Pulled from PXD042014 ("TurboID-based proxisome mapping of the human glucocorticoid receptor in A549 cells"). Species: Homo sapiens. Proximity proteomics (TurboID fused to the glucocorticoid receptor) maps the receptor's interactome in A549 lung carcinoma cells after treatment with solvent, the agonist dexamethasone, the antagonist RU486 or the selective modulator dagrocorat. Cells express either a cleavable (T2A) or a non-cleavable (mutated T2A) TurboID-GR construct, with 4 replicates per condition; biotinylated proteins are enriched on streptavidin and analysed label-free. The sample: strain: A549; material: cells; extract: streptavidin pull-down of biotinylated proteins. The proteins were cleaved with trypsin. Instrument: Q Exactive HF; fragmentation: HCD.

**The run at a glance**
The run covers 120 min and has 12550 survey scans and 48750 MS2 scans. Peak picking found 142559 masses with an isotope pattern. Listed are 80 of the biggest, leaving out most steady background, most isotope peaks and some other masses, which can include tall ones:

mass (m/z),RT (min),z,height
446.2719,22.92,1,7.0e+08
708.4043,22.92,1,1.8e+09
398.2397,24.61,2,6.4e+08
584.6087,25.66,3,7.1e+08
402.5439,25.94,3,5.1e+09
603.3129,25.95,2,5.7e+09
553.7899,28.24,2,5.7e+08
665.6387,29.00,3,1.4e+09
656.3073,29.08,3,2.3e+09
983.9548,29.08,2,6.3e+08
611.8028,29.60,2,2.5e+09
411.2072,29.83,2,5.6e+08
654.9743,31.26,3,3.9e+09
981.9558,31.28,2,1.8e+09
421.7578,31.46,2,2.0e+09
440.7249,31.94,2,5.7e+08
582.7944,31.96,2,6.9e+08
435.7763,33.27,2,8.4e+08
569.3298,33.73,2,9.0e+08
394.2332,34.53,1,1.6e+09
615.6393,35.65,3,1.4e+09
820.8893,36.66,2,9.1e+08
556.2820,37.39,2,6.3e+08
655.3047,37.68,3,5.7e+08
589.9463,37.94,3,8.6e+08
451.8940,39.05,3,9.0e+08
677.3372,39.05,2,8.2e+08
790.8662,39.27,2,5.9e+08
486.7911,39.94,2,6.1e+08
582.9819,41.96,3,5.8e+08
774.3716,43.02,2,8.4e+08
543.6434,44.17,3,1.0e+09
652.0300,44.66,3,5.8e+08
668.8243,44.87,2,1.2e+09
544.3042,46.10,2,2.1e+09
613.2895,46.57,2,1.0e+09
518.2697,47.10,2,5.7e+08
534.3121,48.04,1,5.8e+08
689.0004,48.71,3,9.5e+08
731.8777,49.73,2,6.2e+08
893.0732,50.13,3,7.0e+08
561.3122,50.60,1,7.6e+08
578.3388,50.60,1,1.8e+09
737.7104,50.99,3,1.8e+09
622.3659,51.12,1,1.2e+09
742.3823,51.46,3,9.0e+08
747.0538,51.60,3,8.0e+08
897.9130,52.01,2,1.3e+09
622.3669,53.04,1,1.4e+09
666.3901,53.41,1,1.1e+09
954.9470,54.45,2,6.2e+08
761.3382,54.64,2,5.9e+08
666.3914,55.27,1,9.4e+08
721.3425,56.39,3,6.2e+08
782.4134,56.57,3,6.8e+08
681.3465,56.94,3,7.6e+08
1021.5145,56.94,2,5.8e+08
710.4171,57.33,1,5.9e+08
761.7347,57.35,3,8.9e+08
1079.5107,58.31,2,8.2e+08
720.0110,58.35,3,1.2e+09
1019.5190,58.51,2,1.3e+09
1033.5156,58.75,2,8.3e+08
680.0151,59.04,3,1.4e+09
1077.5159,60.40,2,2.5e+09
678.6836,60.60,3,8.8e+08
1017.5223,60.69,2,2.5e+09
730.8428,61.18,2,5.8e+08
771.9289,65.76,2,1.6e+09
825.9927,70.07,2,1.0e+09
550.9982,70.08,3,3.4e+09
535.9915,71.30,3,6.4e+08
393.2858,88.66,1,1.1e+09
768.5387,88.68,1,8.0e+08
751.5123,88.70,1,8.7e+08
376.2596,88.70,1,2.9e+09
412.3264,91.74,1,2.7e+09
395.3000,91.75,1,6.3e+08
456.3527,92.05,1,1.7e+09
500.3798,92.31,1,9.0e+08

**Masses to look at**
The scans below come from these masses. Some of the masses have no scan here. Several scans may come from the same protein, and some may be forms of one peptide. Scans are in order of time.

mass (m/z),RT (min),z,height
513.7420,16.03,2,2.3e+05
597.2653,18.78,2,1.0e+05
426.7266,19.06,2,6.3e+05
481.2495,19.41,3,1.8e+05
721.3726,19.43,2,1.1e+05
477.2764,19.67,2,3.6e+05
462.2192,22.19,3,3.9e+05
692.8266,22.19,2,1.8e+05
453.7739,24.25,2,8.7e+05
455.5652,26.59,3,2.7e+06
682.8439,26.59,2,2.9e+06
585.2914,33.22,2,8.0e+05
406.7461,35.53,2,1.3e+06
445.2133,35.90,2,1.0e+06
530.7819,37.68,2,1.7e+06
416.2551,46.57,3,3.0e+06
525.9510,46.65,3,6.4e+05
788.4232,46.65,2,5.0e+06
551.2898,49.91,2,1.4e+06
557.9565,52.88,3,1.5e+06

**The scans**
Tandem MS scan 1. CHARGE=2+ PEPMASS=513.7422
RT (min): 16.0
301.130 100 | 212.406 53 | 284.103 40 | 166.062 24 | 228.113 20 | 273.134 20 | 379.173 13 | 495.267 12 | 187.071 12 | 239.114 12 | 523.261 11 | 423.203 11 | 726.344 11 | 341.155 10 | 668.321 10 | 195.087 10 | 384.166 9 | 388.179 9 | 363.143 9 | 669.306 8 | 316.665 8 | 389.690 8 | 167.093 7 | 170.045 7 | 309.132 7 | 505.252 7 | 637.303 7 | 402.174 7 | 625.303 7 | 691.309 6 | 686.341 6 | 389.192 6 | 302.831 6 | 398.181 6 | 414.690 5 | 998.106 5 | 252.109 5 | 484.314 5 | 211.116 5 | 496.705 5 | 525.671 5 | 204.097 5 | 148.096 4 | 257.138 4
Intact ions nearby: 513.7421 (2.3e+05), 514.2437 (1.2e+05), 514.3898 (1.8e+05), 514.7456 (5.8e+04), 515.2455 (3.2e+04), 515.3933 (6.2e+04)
Top hit: YHTINGHNA [99%]
From: Heterogeneous nuclear ribonucleoproteins A2/B1 (HNRNPA2B1, P22626)
Peaks accounted for: 204.097 -> y(2); 341.155 -> y(3); 398.181 -> y(4); 625.303 -> y(6); 726.344 -> y(7); 301.130 -> b(2); 402.174 -> b(3); 187.071 -> y(2)-NH3; 423.203 -> y(8)-H2O 2+; 384.166 -> b(3)-H2O; 668.321 -> b(6)-H2O; 669.306 -> b(6)-NH3; 273.134 -> a(2); 309.132 -> NGH internal

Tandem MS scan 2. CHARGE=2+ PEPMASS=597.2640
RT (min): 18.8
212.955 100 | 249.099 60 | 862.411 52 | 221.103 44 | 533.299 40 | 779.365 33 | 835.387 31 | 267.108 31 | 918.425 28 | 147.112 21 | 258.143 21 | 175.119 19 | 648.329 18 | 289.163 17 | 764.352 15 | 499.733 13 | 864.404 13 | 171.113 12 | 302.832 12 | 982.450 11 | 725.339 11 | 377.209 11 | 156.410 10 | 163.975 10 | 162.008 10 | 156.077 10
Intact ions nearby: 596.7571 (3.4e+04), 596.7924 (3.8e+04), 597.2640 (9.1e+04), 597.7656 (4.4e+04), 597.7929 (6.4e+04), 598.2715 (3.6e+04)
Top hit: unknown

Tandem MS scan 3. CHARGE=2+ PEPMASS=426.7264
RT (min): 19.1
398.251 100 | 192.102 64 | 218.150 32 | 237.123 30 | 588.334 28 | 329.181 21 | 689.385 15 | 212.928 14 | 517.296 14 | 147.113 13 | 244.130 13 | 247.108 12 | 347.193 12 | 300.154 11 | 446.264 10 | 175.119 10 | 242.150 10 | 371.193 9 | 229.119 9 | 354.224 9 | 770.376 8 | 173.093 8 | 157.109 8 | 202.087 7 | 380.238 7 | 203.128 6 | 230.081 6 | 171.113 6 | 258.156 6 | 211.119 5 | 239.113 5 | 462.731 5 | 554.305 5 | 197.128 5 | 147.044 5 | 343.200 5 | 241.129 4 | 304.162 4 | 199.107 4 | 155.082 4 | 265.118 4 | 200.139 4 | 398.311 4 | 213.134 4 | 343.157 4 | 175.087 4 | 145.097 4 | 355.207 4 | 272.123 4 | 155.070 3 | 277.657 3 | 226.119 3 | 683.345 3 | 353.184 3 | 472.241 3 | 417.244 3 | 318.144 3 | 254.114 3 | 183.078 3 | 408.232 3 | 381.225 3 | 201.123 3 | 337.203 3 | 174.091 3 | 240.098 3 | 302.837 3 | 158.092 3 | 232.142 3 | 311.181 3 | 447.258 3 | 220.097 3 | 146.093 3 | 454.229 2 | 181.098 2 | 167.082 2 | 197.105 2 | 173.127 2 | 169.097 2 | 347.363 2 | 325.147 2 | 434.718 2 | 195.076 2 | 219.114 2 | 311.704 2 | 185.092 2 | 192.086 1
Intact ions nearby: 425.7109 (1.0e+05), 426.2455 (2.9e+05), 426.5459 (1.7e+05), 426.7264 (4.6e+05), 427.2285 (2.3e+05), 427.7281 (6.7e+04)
Top hit: YTALEQK [90%]
From: Centromere protein F (CENPF, P49454)
Peaks accounted for: 147.113 -> y(1); 517.296 -> y(4); 588.334 -> y(5); 689.385 -> y(6); 265.118 -> b(2); 247.108 -> b(2)-H2O; 318.144 -> b(3)-H2O; 237.123 -> a(2)

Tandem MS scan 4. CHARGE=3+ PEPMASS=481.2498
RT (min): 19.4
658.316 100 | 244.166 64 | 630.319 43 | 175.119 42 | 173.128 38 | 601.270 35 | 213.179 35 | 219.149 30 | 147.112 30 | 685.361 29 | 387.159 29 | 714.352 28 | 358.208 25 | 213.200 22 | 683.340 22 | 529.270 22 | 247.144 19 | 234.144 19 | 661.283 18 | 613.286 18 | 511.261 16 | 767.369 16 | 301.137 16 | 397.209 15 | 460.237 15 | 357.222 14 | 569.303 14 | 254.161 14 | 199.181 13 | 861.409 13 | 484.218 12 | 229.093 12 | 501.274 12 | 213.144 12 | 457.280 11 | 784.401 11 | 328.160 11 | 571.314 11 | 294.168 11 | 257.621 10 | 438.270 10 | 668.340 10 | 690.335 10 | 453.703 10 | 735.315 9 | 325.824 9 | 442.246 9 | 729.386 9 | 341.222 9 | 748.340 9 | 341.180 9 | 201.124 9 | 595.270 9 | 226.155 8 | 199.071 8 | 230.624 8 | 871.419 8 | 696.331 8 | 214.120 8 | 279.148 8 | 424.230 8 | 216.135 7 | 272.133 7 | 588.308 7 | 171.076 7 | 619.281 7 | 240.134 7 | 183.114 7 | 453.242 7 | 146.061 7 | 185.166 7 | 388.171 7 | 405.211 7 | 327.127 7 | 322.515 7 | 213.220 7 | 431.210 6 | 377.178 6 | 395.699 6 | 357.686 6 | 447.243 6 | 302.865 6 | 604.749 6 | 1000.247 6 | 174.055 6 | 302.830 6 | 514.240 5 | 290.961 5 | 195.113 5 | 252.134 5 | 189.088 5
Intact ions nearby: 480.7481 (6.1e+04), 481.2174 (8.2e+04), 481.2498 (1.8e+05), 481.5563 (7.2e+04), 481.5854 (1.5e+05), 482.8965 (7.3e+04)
Top hit: RPSTSEVNNVNPK [99%]
From: Zinc finger protein 280D (ZNF280D, Q6N043)
Peaks accounted for: 147.112 -> y(1); 244.166 -> y(2); 358.208 -> y(3); 457.280 -> y(4); 571.314 -> y(5); 685.361 -> y(6); 254.161 -> b(2); 442.246 -> b(4); 529.270 -> b(5); 658.316 -> b(6); 871.419 -> b(8); 226.155 -> y(2)-H2O; 341.180 -> y(3)-NH3; 668.340 -> y(6)-NH3; 424.230 -> b(4)-H2O; 511.261 -> b(5)-H2O; 501.274 -> a(5); 630.319 -> a(6); 328.160 -> VNN internal
Likely co-fragmented peptide: SIRPDNM[Oxidation]SEYSK (3+, m/z 481.56): 201.124 -> b(2); 234.144 -> y(2); 357.222 -> b(3); 397.209 -> y(3); 569.303 -> b(5); 683.340 -> b(6)

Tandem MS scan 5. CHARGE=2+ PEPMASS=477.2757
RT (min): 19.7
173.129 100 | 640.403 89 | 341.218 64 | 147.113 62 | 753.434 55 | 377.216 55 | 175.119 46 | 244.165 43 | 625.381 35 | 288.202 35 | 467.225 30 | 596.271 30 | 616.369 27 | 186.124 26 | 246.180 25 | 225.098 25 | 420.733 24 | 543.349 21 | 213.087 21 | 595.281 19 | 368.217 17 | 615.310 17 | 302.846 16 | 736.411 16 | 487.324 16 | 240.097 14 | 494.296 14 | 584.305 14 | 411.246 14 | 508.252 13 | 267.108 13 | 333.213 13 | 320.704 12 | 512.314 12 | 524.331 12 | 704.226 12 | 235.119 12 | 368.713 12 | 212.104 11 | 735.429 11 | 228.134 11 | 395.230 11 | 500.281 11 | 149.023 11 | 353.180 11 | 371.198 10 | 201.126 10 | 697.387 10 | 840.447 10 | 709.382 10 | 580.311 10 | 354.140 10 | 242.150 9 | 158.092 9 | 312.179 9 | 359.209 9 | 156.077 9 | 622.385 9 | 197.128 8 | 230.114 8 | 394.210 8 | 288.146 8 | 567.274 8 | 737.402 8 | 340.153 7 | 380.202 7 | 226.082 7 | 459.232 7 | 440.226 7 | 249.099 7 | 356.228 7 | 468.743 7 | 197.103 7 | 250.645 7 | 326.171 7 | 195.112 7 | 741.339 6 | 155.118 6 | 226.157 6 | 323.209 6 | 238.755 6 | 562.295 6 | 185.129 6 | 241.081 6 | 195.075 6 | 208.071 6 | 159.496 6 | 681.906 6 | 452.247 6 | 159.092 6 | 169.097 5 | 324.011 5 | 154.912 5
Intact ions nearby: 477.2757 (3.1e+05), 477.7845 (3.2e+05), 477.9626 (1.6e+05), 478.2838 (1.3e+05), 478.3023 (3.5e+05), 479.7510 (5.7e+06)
Top hit: ISHELQVK [99%]
From: Centromere protein F (CENPF, P49454)
Peaks accounted for: 147.113 -> y(1); 246.180 -> y(2); 487.324 -> y(4); 244.165 -> y(4) 2+; 616.369 -> y(5); 753.434 -> y(6); 377.216 -> y(6) 2+; 840.447 -> y(7); 420.733 -> y(7) 2+; 201.126 -> b(2); 467.225 -> b(4); 580.311 -> b(5); 356.228 -> y(3)-H2O; 736.411 -> y(6)-NH3; 368.217 -> y(6)-H2O 2+; 562.295 -> b(5)-H2O; 173.129 -> a(2); 341.218 -> LQV internal; 354.140 -> SHE internal; 508.252 -> HELQ internal

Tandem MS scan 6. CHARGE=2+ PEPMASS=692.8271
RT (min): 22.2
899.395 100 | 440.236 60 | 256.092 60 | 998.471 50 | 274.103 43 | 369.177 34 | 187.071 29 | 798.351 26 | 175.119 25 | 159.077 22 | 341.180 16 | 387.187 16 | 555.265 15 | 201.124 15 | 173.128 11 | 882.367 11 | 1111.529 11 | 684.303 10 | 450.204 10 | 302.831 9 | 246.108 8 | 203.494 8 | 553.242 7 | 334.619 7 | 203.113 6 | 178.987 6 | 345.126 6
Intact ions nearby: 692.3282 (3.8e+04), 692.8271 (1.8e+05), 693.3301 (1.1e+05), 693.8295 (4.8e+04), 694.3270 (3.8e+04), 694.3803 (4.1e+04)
Top hit: DASLVTNEDHQR [99%]
From: Centromere protein F (CENPF, P49454)
Peaks accounted for: 175.119 -> y(1); 440.236 -> y(3); 555.265 -> y(4); 684.303 -> y(5); 798.351 -> y(6); 899.395 -> y(7); 450.204 -> y(7) 2+; 998.471 -> y(8); 187.071 -> b(2); 274.103 -> b(3); 387.187 -> b(4); 882.367 -> y(7)-NH3; 256.092 -> b(3)-H2O; 369.177 -> b(4)-H2O; 159.077 -> a(2); 246.108 -> a(3); 173.128 -> SL-CO internal; 201.124 -> SL internal

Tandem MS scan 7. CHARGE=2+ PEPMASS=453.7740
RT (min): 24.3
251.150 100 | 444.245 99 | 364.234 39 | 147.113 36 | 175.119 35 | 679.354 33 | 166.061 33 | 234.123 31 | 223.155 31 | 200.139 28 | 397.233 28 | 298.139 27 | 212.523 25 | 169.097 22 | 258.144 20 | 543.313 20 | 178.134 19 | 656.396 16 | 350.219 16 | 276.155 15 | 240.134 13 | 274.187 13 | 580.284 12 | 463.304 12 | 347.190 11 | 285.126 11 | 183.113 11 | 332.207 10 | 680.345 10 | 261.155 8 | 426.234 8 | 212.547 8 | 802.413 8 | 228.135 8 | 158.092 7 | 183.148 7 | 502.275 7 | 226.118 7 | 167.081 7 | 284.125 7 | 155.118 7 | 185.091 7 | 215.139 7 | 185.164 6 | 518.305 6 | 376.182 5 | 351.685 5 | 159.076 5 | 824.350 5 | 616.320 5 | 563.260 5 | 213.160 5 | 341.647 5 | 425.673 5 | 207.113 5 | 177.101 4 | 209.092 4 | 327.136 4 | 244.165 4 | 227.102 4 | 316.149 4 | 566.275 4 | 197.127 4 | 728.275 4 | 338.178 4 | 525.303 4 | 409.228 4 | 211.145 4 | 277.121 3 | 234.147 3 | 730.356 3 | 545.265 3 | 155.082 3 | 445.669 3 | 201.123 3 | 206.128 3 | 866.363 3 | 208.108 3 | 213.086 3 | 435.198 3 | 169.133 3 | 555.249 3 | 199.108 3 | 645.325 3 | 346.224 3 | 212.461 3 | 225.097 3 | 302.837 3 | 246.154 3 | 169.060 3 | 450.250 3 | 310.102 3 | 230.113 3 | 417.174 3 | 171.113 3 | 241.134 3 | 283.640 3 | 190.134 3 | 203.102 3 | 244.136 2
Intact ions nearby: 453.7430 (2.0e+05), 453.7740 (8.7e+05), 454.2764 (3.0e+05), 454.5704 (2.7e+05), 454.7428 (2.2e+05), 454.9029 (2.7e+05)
Top hit: LHLVPAEK [99%]
From: MAX gene-associated protein (MGA, Q8IWI9)
Peaks accounted for: 147.113 -> y(1); 276.155 -> y(2); 347.190 -> y(3); 444.245 -> y(4); 543.313 -> y(5); 656.396 -> y(6); 397.233 -> y(7) 2+; 251.150 -> b(2); 364.234 -> b(3); 463.304 -> b(4); 258.144 -> y(2)-H2O; 426.234 -> y(4)-H2O; 525.303 -> y(5)-H2O; 346.224 -> b(3)-H2O; 223.155 -> a(2); 169.097 -> PA internal; 169.133 -> VP-CO internal; 185.164 -> LV-CO internal; 197.127 -> VP internal; 213.160 -> LV internal; 298.139 -> PAE internal; 350.219 -> HLV internal

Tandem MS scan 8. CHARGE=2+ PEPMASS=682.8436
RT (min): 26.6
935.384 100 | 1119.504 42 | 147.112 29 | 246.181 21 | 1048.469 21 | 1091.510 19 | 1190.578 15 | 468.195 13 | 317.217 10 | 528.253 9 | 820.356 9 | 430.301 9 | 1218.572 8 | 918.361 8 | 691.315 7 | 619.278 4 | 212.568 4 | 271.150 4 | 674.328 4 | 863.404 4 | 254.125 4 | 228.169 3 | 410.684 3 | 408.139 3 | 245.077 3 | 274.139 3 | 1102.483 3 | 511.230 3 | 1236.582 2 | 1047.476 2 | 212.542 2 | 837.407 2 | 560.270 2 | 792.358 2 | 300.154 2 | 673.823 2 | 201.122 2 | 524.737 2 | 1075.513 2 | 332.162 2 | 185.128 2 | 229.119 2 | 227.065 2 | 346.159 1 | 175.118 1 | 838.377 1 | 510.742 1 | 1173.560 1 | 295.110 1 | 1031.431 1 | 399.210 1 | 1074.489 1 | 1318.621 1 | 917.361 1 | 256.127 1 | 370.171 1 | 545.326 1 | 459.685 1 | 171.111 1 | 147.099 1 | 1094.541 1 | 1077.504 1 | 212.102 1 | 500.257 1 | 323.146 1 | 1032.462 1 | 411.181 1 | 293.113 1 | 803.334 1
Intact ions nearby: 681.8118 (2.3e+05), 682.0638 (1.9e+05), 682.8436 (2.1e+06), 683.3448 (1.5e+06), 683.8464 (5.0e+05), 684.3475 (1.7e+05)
Top hit: NRQEYEDIAVK [99%]
From: UDP-N-acetylglucosamine--peptide N-acetylglucosaminyltransferase 110 kDa subunit (OGT, O15294)
Peaks accounted for: 147.112 -> y(1); 246.181 -> y(2); 317.217 -> y(3); 430.301 -> y(4); 545.326 -> y(5); 1094.541 -> y(9); 271.150 -> b(2); 399.210 -> b(3); 528.253 -> b(4); 691.315 -> b(5); 346.159 -> b(5) 2+; 820.356 -> b(6); 410.684 -> b(6) 2+; 935.384 -> b(7); 468.195 -> b(7) 2+; 1048.469 -> b(8); 524.737 -> b(8) 2+; 1119.504 -> b(9); 1218.572 -> b(10); 228.169 -> y(2)-H2O; 1077.504 -> y(9)-NH3; 254.125 -> b(2)-NH3; 511.230 -> b(4)-NH3; 803.334 -> b(6)-NH3; 918.361 -> b(7)-NH3; 459.685 -> b(7)-NH3 2+; 1031.431 -> b(8)-NH3; 1102.483 -> b(9)-NH3; 500.257 -> a(4); 792.358 -> a(6); 1091.510 -> a(9); 1190.578 -> a(10); 674.328 -> precursor-NH3 2+; 171.111 -> AV internal; 185.128 -> IA internal; 201.122 -> DI-CO internal; 227.065 -> ED-H2O internal; 229.119 -> DI internal; 245.077 -> ED internal; 293.113 -> EY internal; 300.154 -> DIA internal; 408.139 -> YED internal

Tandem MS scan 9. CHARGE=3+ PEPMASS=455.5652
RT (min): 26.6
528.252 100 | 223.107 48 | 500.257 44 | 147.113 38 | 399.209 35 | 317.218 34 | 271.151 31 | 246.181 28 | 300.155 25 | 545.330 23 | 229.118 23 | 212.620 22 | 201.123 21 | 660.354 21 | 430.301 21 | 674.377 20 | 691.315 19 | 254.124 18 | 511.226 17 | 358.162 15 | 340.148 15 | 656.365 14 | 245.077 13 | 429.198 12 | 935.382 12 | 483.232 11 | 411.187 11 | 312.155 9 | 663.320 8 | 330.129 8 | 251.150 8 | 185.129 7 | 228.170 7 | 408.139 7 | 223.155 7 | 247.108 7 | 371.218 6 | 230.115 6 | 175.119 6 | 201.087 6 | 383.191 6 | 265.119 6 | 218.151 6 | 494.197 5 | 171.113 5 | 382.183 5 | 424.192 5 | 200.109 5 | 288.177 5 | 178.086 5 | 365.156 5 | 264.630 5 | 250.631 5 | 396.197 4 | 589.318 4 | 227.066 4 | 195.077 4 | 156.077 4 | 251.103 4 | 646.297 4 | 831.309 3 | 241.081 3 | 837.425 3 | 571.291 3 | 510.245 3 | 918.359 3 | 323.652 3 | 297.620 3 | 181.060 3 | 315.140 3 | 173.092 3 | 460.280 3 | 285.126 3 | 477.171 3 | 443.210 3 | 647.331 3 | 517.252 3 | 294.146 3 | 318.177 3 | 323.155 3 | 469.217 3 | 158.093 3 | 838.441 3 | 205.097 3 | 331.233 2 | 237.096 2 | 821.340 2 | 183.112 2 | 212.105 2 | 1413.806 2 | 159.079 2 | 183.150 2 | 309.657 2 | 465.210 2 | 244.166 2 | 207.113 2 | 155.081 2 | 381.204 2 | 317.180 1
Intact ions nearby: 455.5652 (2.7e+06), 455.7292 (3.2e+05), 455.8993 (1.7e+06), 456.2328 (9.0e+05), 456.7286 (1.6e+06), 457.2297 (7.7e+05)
The same neutral mass as scan 8, in a different charge state and at about the same time. Recurring here: that scan's b(4), b(5), b(7), y(1), y(2), y(3), y(4) and y(5).
Top hit: NRQEYEDIAVK [99%]
From: UDP-N-acetylglucosamine--peptide N-acetylglucosaminyltransferase 110 kDa subunit (OGT, O15294)
Peaks accounted for: 147.113 -> y(1); 246.181 -> y(2); 317.218 -> y(3); 430.301 -> y(4); 545.330 -> y(5); 674.377 -> y(6); 271.151 -> b(2); 399.209 -> b(3); 200.109 -> b(3) 2+; 528.252 -> b(4); 264.630 -> b(4) 2+; 691.315 -> b(5); 935.382 -> b(7); 228.170 -> y(2)-H2O; 656.365 -> y(6)-H2O; 254.124 -> b(2)-NH3; 382.183 -> b(3)-NH3; 510.245 -> b(4)-H2O; 511.226 -> b(4)-NH3; 918.359 -> b(7)-NH3; 371.218 -> a(3); 500.257 -> a(4); 663.320 -> a(5); 171.113 -> AV internal; 185.129 -> IA internal; 201.123 -> DI-CO internal; 227.066 -> ED-H2O internal; 229.118 -> DI internal; 245.077 -> ED internal; 300.155 -> DIA internal; 340.148 -> EDI-H2O internal; 358.162 -> EDI internal; 408.139 -> YED internal; 429.198 -> EDIA internal

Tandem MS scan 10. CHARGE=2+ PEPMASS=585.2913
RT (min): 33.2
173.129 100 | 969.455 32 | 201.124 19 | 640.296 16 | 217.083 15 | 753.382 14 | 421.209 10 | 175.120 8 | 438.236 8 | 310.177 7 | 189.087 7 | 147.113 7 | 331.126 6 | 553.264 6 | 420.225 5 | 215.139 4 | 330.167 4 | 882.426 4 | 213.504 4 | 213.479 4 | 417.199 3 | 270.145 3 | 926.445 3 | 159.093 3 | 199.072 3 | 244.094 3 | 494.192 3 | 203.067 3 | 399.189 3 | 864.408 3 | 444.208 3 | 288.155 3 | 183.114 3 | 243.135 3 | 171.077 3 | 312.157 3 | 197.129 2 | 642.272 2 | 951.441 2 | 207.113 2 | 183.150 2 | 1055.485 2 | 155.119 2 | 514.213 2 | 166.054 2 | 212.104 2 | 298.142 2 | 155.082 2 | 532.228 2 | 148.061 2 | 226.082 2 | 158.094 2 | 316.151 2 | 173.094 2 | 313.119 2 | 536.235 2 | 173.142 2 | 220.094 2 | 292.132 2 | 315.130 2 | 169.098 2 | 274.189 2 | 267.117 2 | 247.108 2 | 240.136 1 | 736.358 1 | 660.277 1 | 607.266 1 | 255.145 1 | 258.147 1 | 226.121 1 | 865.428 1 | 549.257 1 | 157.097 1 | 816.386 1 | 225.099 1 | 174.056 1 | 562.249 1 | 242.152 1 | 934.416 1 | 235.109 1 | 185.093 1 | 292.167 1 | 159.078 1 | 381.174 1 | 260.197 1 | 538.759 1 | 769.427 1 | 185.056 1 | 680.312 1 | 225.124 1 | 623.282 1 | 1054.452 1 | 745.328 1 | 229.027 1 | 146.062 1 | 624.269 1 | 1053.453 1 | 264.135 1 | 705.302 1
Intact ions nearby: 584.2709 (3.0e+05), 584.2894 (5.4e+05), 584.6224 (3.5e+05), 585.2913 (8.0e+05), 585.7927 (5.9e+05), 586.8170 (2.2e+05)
Top hit: SISELSDQYK [90%]
From: Centromere protein F (CENPF, P49454)
Peaks accounted for: 147.113 -> y(1); 310.177 -> y(2); 438.236 -> y(3); 553.264 -> y(4); 640.296 -> y(5); 753.382 -> y(6); 882.426 -> y(7); 969.455 -> y(8); 201.124 -> b(2); 288.155 -> b(3); 417.199 -> b(4); 292.167 -> y(2)-H2O; 420.225 -> y(3)-H2O; 421.209 -> y(3)-NH3; 536.235 -> y(4)-NH3; 736.358 -> y(6)-NH3; 864.408 -> y(7)-H2O; 951.441 -> y(8)-H2O; 183.114 -> b(2)-H2O; 270.145 -> b(3)-H2O; 399.189 -> b(4)-H2O; 173.129 -> a(2); 185.056 -> SD-H2O internal; 189.087 -> SE-CO internal; 199.072 -> SE-H2O internal; 203.067 -> SD internal; 215.139 -> EL-CO internal; 217.083 -> SE internal; 225.124 -> EL-H2O internal; 243.135 -> EL internal; 244.094 -> DQ internal; 264.135 -> QY-CO internal; 292.132 -> QY internal; 298.142 -> LSD-H2O internal; 312.157 -> ISE-H2O internal; 316.151 -> LSD internal; 330.167 -> ISE internal; 331.126 -> SDQ internal; 444.208 -> LSDQ internal; 494.192 -> SDQY internal

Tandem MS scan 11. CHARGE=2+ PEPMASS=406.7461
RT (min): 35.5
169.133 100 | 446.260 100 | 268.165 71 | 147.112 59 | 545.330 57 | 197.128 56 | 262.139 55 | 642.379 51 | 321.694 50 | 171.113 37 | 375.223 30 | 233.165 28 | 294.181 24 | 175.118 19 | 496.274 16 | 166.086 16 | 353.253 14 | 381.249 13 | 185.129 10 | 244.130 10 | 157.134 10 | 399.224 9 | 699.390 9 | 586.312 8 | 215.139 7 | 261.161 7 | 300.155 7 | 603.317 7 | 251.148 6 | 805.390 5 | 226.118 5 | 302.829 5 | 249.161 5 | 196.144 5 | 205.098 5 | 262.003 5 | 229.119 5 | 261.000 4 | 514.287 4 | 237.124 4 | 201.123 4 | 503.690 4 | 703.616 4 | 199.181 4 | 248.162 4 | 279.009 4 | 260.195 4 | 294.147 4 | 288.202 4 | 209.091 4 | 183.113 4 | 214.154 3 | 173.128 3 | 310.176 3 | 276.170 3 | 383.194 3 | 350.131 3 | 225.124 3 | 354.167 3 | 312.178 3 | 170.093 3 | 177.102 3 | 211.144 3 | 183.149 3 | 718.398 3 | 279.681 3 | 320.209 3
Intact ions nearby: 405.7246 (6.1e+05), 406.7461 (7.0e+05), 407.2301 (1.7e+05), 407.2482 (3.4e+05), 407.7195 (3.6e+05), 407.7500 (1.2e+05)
Top hit: GLPVALDK [99%]
From: RNA transcription, translation and transport factor protein (RTRAF, Q9Y224)
Peaks accounted for: 147.112 -> y(1); 262.139 -> y(2); 375.223 -> y(3); 446.260 -> y(4); 545.330 -> y(5); 642.379 -> y(6); 321.694 -> y(6) 2+; 171.113 -> b(2); 268.165 -> b(3); 244.130 -> y(2)-H2O; 157.134 -> AL-CO internal; 169.133 -> PV-CO internal; 183.149 -> LP-CO internal; 185.129 -> AL internal; 197.128 -> PV internal; 201.123 -> LD-CO internal; 211.144 -> LP internal; 229.119 -> LD internal; 300.155 -> ALD internal; 381.249 -> LPVA internal; 399.224 -> VALD internal; 496.274 -> PVALD internal

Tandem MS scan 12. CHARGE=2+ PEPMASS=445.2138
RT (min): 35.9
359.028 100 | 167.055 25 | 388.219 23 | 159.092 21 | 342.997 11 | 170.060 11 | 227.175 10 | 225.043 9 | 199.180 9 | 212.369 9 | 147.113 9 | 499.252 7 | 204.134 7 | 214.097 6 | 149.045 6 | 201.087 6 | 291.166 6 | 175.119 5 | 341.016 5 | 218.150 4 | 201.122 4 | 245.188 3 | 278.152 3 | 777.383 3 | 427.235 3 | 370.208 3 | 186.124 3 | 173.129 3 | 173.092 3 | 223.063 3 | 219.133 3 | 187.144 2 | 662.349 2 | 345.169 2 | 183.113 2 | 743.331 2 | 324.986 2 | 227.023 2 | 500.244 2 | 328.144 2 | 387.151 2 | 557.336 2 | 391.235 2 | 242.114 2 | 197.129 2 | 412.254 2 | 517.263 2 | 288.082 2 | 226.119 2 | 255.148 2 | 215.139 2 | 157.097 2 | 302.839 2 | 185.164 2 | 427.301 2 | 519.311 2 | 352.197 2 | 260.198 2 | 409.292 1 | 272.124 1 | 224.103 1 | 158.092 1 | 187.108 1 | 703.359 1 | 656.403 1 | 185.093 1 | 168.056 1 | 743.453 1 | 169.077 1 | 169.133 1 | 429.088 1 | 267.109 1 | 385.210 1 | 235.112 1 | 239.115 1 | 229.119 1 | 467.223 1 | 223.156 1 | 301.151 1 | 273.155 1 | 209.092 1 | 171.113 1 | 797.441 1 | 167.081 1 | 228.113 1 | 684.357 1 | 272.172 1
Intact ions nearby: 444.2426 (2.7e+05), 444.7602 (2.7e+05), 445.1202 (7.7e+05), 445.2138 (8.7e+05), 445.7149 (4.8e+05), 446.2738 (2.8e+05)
Top hit: WWEPSGK [98%]
From: MAX gene-associated protein (MGA, Q8IWI9)
Peaks accounted for: 147.113 -> y(1); 204.134 -> y(2); 291.166 -> y(3); 388.219 -> y(4); 517.263 -> y(5); 186.124 -> y(2)-H2O; 187.108 -> y(2)-NH3; 273.155 -> y(3)-H2O; 370.208 -> y(4)-H2O; 499.252 -> y(5)-H2O; 345.169 -> a(2); 224.103 -> PSG-H2O internal; 242.114 -> PSG internal; 159.092 -> Imm-W

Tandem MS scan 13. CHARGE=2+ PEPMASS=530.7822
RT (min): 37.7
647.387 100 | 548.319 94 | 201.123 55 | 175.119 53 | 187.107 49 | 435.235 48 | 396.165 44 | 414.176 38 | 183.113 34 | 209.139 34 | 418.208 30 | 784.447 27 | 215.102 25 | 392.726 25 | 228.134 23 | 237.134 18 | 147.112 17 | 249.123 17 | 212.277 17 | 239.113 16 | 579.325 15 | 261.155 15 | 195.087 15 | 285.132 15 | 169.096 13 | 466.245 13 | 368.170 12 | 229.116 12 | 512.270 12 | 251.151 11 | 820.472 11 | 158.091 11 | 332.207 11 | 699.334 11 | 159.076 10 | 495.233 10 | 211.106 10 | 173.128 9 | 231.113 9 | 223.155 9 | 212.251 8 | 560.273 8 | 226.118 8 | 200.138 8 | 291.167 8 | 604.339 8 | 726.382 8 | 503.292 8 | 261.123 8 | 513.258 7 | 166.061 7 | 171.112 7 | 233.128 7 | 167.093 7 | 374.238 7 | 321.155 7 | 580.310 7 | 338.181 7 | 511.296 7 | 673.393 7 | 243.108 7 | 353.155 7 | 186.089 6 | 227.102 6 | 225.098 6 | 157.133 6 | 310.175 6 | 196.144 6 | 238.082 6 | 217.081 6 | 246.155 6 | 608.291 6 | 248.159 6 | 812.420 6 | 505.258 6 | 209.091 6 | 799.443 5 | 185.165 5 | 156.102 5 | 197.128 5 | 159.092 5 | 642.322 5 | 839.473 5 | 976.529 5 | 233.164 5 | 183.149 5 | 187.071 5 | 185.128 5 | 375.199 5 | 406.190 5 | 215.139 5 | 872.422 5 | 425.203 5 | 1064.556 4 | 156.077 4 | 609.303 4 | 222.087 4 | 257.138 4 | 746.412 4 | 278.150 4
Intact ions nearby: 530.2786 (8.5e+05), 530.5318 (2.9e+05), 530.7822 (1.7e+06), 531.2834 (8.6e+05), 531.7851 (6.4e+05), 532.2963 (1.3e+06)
Top hit: EFHVLPYR [99%]
From: Protein odr-4 homolog (ODR4, Q5SWX8)
Peaks accounted for: 175.119 -> y(1); 338.181 -> y(2); 435.235 -> y(3); 548.319 -> y(4); 647.387 -> y(5); 784.447 -> y(6); 392.726 -> y(6) 2+; 414.176 -> b(3); 158.091 -> y(1)-NH3; 321.155 -> y(2)-NH3; 418.208 -> y(3)-NH3; 396.165 -> b(3)-H2O; 495.233 -> b(4)-H2O; 249.123 -> a(2)
Likely co-fragmented peptide: EVVDVTGLNQSHLSQHLNK (4+, m/z 530.28): 147.112 -> y(1); 229.116 -> b(2); 261.155 -> y(2); 374.238 -> y(3); 511.296 -> y(4); 839.473 -> y(7); 976.529 -> y(8)

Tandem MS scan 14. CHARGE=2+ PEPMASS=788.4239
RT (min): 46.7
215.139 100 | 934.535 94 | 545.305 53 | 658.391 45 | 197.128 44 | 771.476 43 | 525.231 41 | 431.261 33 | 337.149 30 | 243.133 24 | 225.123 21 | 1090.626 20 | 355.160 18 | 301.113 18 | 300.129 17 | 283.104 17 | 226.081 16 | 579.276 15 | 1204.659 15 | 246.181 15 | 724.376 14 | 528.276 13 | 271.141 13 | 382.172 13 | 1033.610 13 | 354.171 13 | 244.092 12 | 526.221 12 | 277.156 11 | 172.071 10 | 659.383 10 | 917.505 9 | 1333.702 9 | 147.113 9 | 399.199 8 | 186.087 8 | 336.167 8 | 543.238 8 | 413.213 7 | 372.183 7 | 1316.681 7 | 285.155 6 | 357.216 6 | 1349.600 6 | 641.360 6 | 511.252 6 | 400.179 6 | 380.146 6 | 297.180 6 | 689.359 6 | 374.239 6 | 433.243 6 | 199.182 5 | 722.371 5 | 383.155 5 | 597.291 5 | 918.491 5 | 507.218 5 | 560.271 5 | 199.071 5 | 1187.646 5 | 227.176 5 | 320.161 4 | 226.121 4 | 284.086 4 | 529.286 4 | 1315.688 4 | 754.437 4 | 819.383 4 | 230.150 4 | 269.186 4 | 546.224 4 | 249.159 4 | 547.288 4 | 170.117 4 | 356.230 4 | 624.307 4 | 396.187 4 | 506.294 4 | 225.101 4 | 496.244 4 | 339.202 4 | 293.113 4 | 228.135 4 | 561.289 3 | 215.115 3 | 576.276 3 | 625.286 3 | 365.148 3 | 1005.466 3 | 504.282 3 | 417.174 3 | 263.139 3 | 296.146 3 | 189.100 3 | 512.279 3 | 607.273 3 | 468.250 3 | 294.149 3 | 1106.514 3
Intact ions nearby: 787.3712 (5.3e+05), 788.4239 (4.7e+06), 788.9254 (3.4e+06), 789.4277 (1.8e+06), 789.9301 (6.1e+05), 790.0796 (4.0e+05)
Top hit: EIENGVYLINGQVK [99%]
From: Protein odr-4 homolog (ODR4, Q5SWX8)
Peaks accounted for: 147.113 -> y(1); 246.181 -> y(2); 374.239 -> y(3); 431.261 -> y(4); 545.305 -> y(5); 658.391 -> y(6); 771.476 -> y(7); 934.535 -> y(8); 1033.610 -> y(9); 1090.626 -> y(10); 1204.659 -> y(11); 1333.702 -> y(12); 243.133 -> b(2); 372.183 -> b(3); 543.238 -> b(5); 356.230 -> y(3)-H2O; 357.216 -> y(3)-NH3; 528.276 -> y(5)-NH3; 641.360 -> y(6)-NH3; 754.437 -> y(7)-NH3; 917.505 -> y(8)-NH3; 1187.646 -> y(11)-NH3; 1315.688 -> y(12)-H2O; 1316.681 -> y(12)-NH3; 225.123 -> b(2)-H2O; 354.171 -> b(3)-H2O; 525.231 -> b(5)-H2O; 526.221 -> b(5)-NH3; 624.307 -> b(6)-H2O; 625.286 -> b(6)-NH3; 215.139 -> a(2); 172.071 -> NG internal; 186.087 -> GQ internal; 199.182 -> LI-CO internal; 226.081 -> EN-H2O internal; 227.176 -> LI internal; 228.135 -> IN internal; 244.092 -> EN internal; 249.159 -> YL-CO internal; 263.139 -> VY internal; 271.141 -> NGV internal; 277.156 -> YL internal; 283.104 -> ENG-H2O internal; 285.155 -> ING internal; 300.129 -> NGQ internal; 301.113 -> ENG internal; 320.161 -> GVY internal; 399.199 -> NGQV internal; 400.179 -> ENGV internal; 413.213 -> INGQ internal; 433.243 -> GVYL internal; 504.282 -> YLIN internal

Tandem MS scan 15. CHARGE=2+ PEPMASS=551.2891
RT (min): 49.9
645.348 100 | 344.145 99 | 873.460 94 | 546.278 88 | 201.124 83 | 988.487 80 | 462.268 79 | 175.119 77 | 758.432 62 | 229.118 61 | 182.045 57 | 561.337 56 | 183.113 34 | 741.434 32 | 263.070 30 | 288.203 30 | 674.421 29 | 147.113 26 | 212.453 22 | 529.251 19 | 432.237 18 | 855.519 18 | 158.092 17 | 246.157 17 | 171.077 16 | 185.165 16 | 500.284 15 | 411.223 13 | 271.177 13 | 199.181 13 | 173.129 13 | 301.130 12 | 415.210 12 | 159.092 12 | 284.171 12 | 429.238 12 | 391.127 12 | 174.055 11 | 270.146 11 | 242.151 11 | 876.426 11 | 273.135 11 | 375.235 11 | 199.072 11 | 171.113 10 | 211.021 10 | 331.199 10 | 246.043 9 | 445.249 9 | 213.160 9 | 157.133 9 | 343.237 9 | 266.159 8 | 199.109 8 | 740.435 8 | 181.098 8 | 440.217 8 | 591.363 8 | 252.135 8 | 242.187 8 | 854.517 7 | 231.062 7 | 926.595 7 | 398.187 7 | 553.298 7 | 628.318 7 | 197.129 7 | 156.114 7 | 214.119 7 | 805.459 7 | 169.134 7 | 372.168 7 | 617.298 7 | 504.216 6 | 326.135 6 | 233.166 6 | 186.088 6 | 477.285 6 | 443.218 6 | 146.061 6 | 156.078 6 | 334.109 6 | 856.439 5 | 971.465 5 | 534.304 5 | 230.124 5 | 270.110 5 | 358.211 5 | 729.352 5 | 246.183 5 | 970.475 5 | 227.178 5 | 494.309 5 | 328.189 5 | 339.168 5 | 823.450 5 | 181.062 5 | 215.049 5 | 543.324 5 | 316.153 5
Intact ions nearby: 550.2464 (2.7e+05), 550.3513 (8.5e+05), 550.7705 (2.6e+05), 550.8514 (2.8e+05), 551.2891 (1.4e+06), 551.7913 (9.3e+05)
Top hit: LDDLVNWAR [99%]
From: NADH dehydrogenase [ubiquinone] iron-sulfur protein 7, mitochondrial (NDUFS7, O75251)
Peaks accounted for: 175.119 -> y(1); 246.157 -> y(2); 432.237 -> y(3); 546.278 -> y(4); 645.348 -> y(5); 758.432 -> y(6); 873.460 -> y(7); 988.487 -> y(8); 229.118 -> b(2); 344.145 -> b(3); 158.092 -> y(1)-NH3; 415.210 -> y(3)-NH3; 529.251 -> y(4)-NH3; 628.318 -> y(5)-NH3; 856.439 -> y(7)-NH3; 970.475 -> y(8)-H2O; 971.465 -> y(8)-NH3; 326.135 -> b(3)-H2O; 201.124 -> a(2); 316.153 -> a(3); 185.165 -> LV-CO internal; 213.160 -> LV internal; 214.119 -> VN internal; 231.062 -> DD internal; 273.135 -> NW-CO internal; 301.130 -> NW internal; 328.189 -> DLV internal; 372.168 -> NWA internal; 159.092 -> Imm-W

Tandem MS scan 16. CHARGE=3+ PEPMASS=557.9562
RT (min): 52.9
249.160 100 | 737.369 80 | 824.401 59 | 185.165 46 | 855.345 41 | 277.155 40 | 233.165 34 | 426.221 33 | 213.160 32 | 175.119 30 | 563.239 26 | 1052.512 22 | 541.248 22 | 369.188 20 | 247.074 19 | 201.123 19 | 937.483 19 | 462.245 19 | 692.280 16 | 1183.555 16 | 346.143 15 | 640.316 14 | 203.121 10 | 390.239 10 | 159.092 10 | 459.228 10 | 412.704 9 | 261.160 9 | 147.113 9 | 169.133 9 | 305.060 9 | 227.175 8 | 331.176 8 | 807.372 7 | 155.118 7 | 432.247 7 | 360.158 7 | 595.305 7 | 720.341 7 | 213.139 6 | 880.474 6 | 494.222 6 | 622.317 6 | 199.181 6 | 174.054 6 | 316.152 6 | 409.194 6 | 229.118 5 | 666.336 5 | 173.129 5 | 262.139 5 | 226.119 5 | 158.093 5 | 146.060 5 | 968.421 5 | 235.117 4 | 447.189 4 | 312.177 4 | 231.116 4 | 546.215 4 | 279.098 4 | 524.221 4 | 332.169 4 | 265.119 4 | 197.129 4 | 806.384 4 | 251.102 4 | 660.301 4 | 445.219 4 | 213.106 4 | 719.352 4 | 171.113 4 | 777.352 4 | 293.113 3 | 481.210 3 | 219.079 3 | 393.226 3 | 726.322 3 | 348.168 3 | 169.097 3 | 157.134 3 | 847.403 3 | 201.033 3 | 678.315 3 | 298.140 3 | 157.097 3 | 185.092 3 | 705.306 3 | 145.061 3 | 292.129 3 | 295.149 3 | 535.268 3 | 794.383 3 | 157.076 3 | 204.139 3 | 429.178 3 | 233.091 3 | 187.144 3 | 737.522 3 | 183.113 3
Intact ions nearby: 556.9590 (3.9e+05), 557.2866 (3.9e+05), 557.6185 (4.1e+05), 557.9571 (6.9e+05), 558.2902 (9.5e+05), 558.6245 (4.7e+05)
Top hit: YILVMDISPVDNHR [99%]
From: MAX gene-associated protein (MGA, Q8IWI9)
Peaks accounted for: 175.119 -> y(1); 312.177 -> y(2); 426.221 -> y(3); 541.248 -> y(4); 640.316 -> y(5); 737.369 -> y(6); 369.188 -> y(6) 2+; 824.401 -> y(7); 412.704 -> y(7) 2+; 937.483 -> y(8); 1052.512 -> y(9); 1183.555 -> y(10); 277.155 -> b(2); 390.239 -> b(3); 158.093 -> y(1)-NH3; 295.149 -> y(2)-NH3; 409.194 -> y(3)-NH3; 524.221 -> y(4)-NH3; 719.352 -> y(6)-H2O; 720.341 -> y(6)-NH3; 806.384 -> y(7)-H2O; 807.372 -> y(7)-NH3; 249.160 -> a(2); 157.097 -> SP-CO internal; 169.133 -> PV-CO internal; 173.129 -> IS-CO internal; 183.113 -> IS-H2O internal; 185.092 -> SP internal; 185.165 -> LV-CO internal; 197.129 -> PV internal; 199.181 -> IL-CO internal; 201.123 -> IS internal; 203.121 -> VM-CO internal; 213.160 -> LV internal; 219.079 -> MD-CO internal; 227.175 -> IL internal; 229.118 -> DI internal; 231.116 -> VM internal; 247.074 -> MD internal; 298.140 -> DIS-H2O internal; 316.152 -> DIS internal; 346.143 -> VMD internal; 360.158 -> MDI internal; 447.189 -> MDIS internal; 459.228 -> LVMD internal

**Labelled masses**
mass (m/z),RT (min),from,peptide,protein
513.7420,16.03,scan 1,YHTINGHNA,HNRNPA2B1
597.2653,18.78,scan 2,unassigned,-
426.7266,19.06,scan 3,YTALEQK,CENPF
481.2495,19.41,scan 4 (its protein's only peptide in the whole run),RPSTSEVNNVNPK,ZNF280D (rests on one peptide)
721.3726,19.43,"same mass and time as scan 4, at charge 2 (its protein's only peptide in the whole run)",RPSTSEVNNVNPK,ZNF280D (rests on one peptide)
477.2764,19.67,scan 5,ISHELQVK,CENPF
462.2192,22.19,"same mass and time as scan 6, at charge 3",DASLVTNEDHQR,CENPF
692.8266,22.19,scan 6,DASLVTNEDHQR,CENPF
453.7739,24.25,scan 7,LHLVPAEK,MGA
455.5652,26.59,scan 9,NRQEYEDIAVK,OGT
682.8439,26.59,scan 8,NRQEYEDIAVK,OGT
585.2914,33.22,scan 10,SISELSDQYK,CENPF
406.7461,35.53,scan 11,GLPVALDK,RTRAF
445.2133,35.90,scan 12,WWEPSGK,MGA
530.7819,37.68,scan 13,EFHVLPYR,ODR4
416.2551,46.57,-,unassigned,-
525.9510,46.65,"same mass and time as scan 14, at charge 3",EIENGVYLINGQVK,ODR4
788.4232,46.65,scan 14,EIENGVYLINGQVK,ODR4
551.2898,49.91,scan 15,LDDLVNWAR,NDUFS7
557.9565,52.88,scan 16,YILVMDISPVDNHR,MGA

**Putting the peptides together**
- Scans 3, 5, 6 and 10: 4 peptides of Centromere protein F (CENPF, P49454). These scans cover residues 86-93, 357-363, 771-782 and 1010-1019 of its 3114 residues.
- Scans 7, 12 and 16: 3 peptides of MAX gene-associated protein (MGA, Q8IWI9). These scans cover residues 121-134, 141-147 and 204-211 of its 3065 residues.
- Scans 13 and 14: 2 peptides of Protein odr-4 homolog (ODR4, Q5SWX8). These scans cover residues 214-227 and 338-345 of its 454 residues.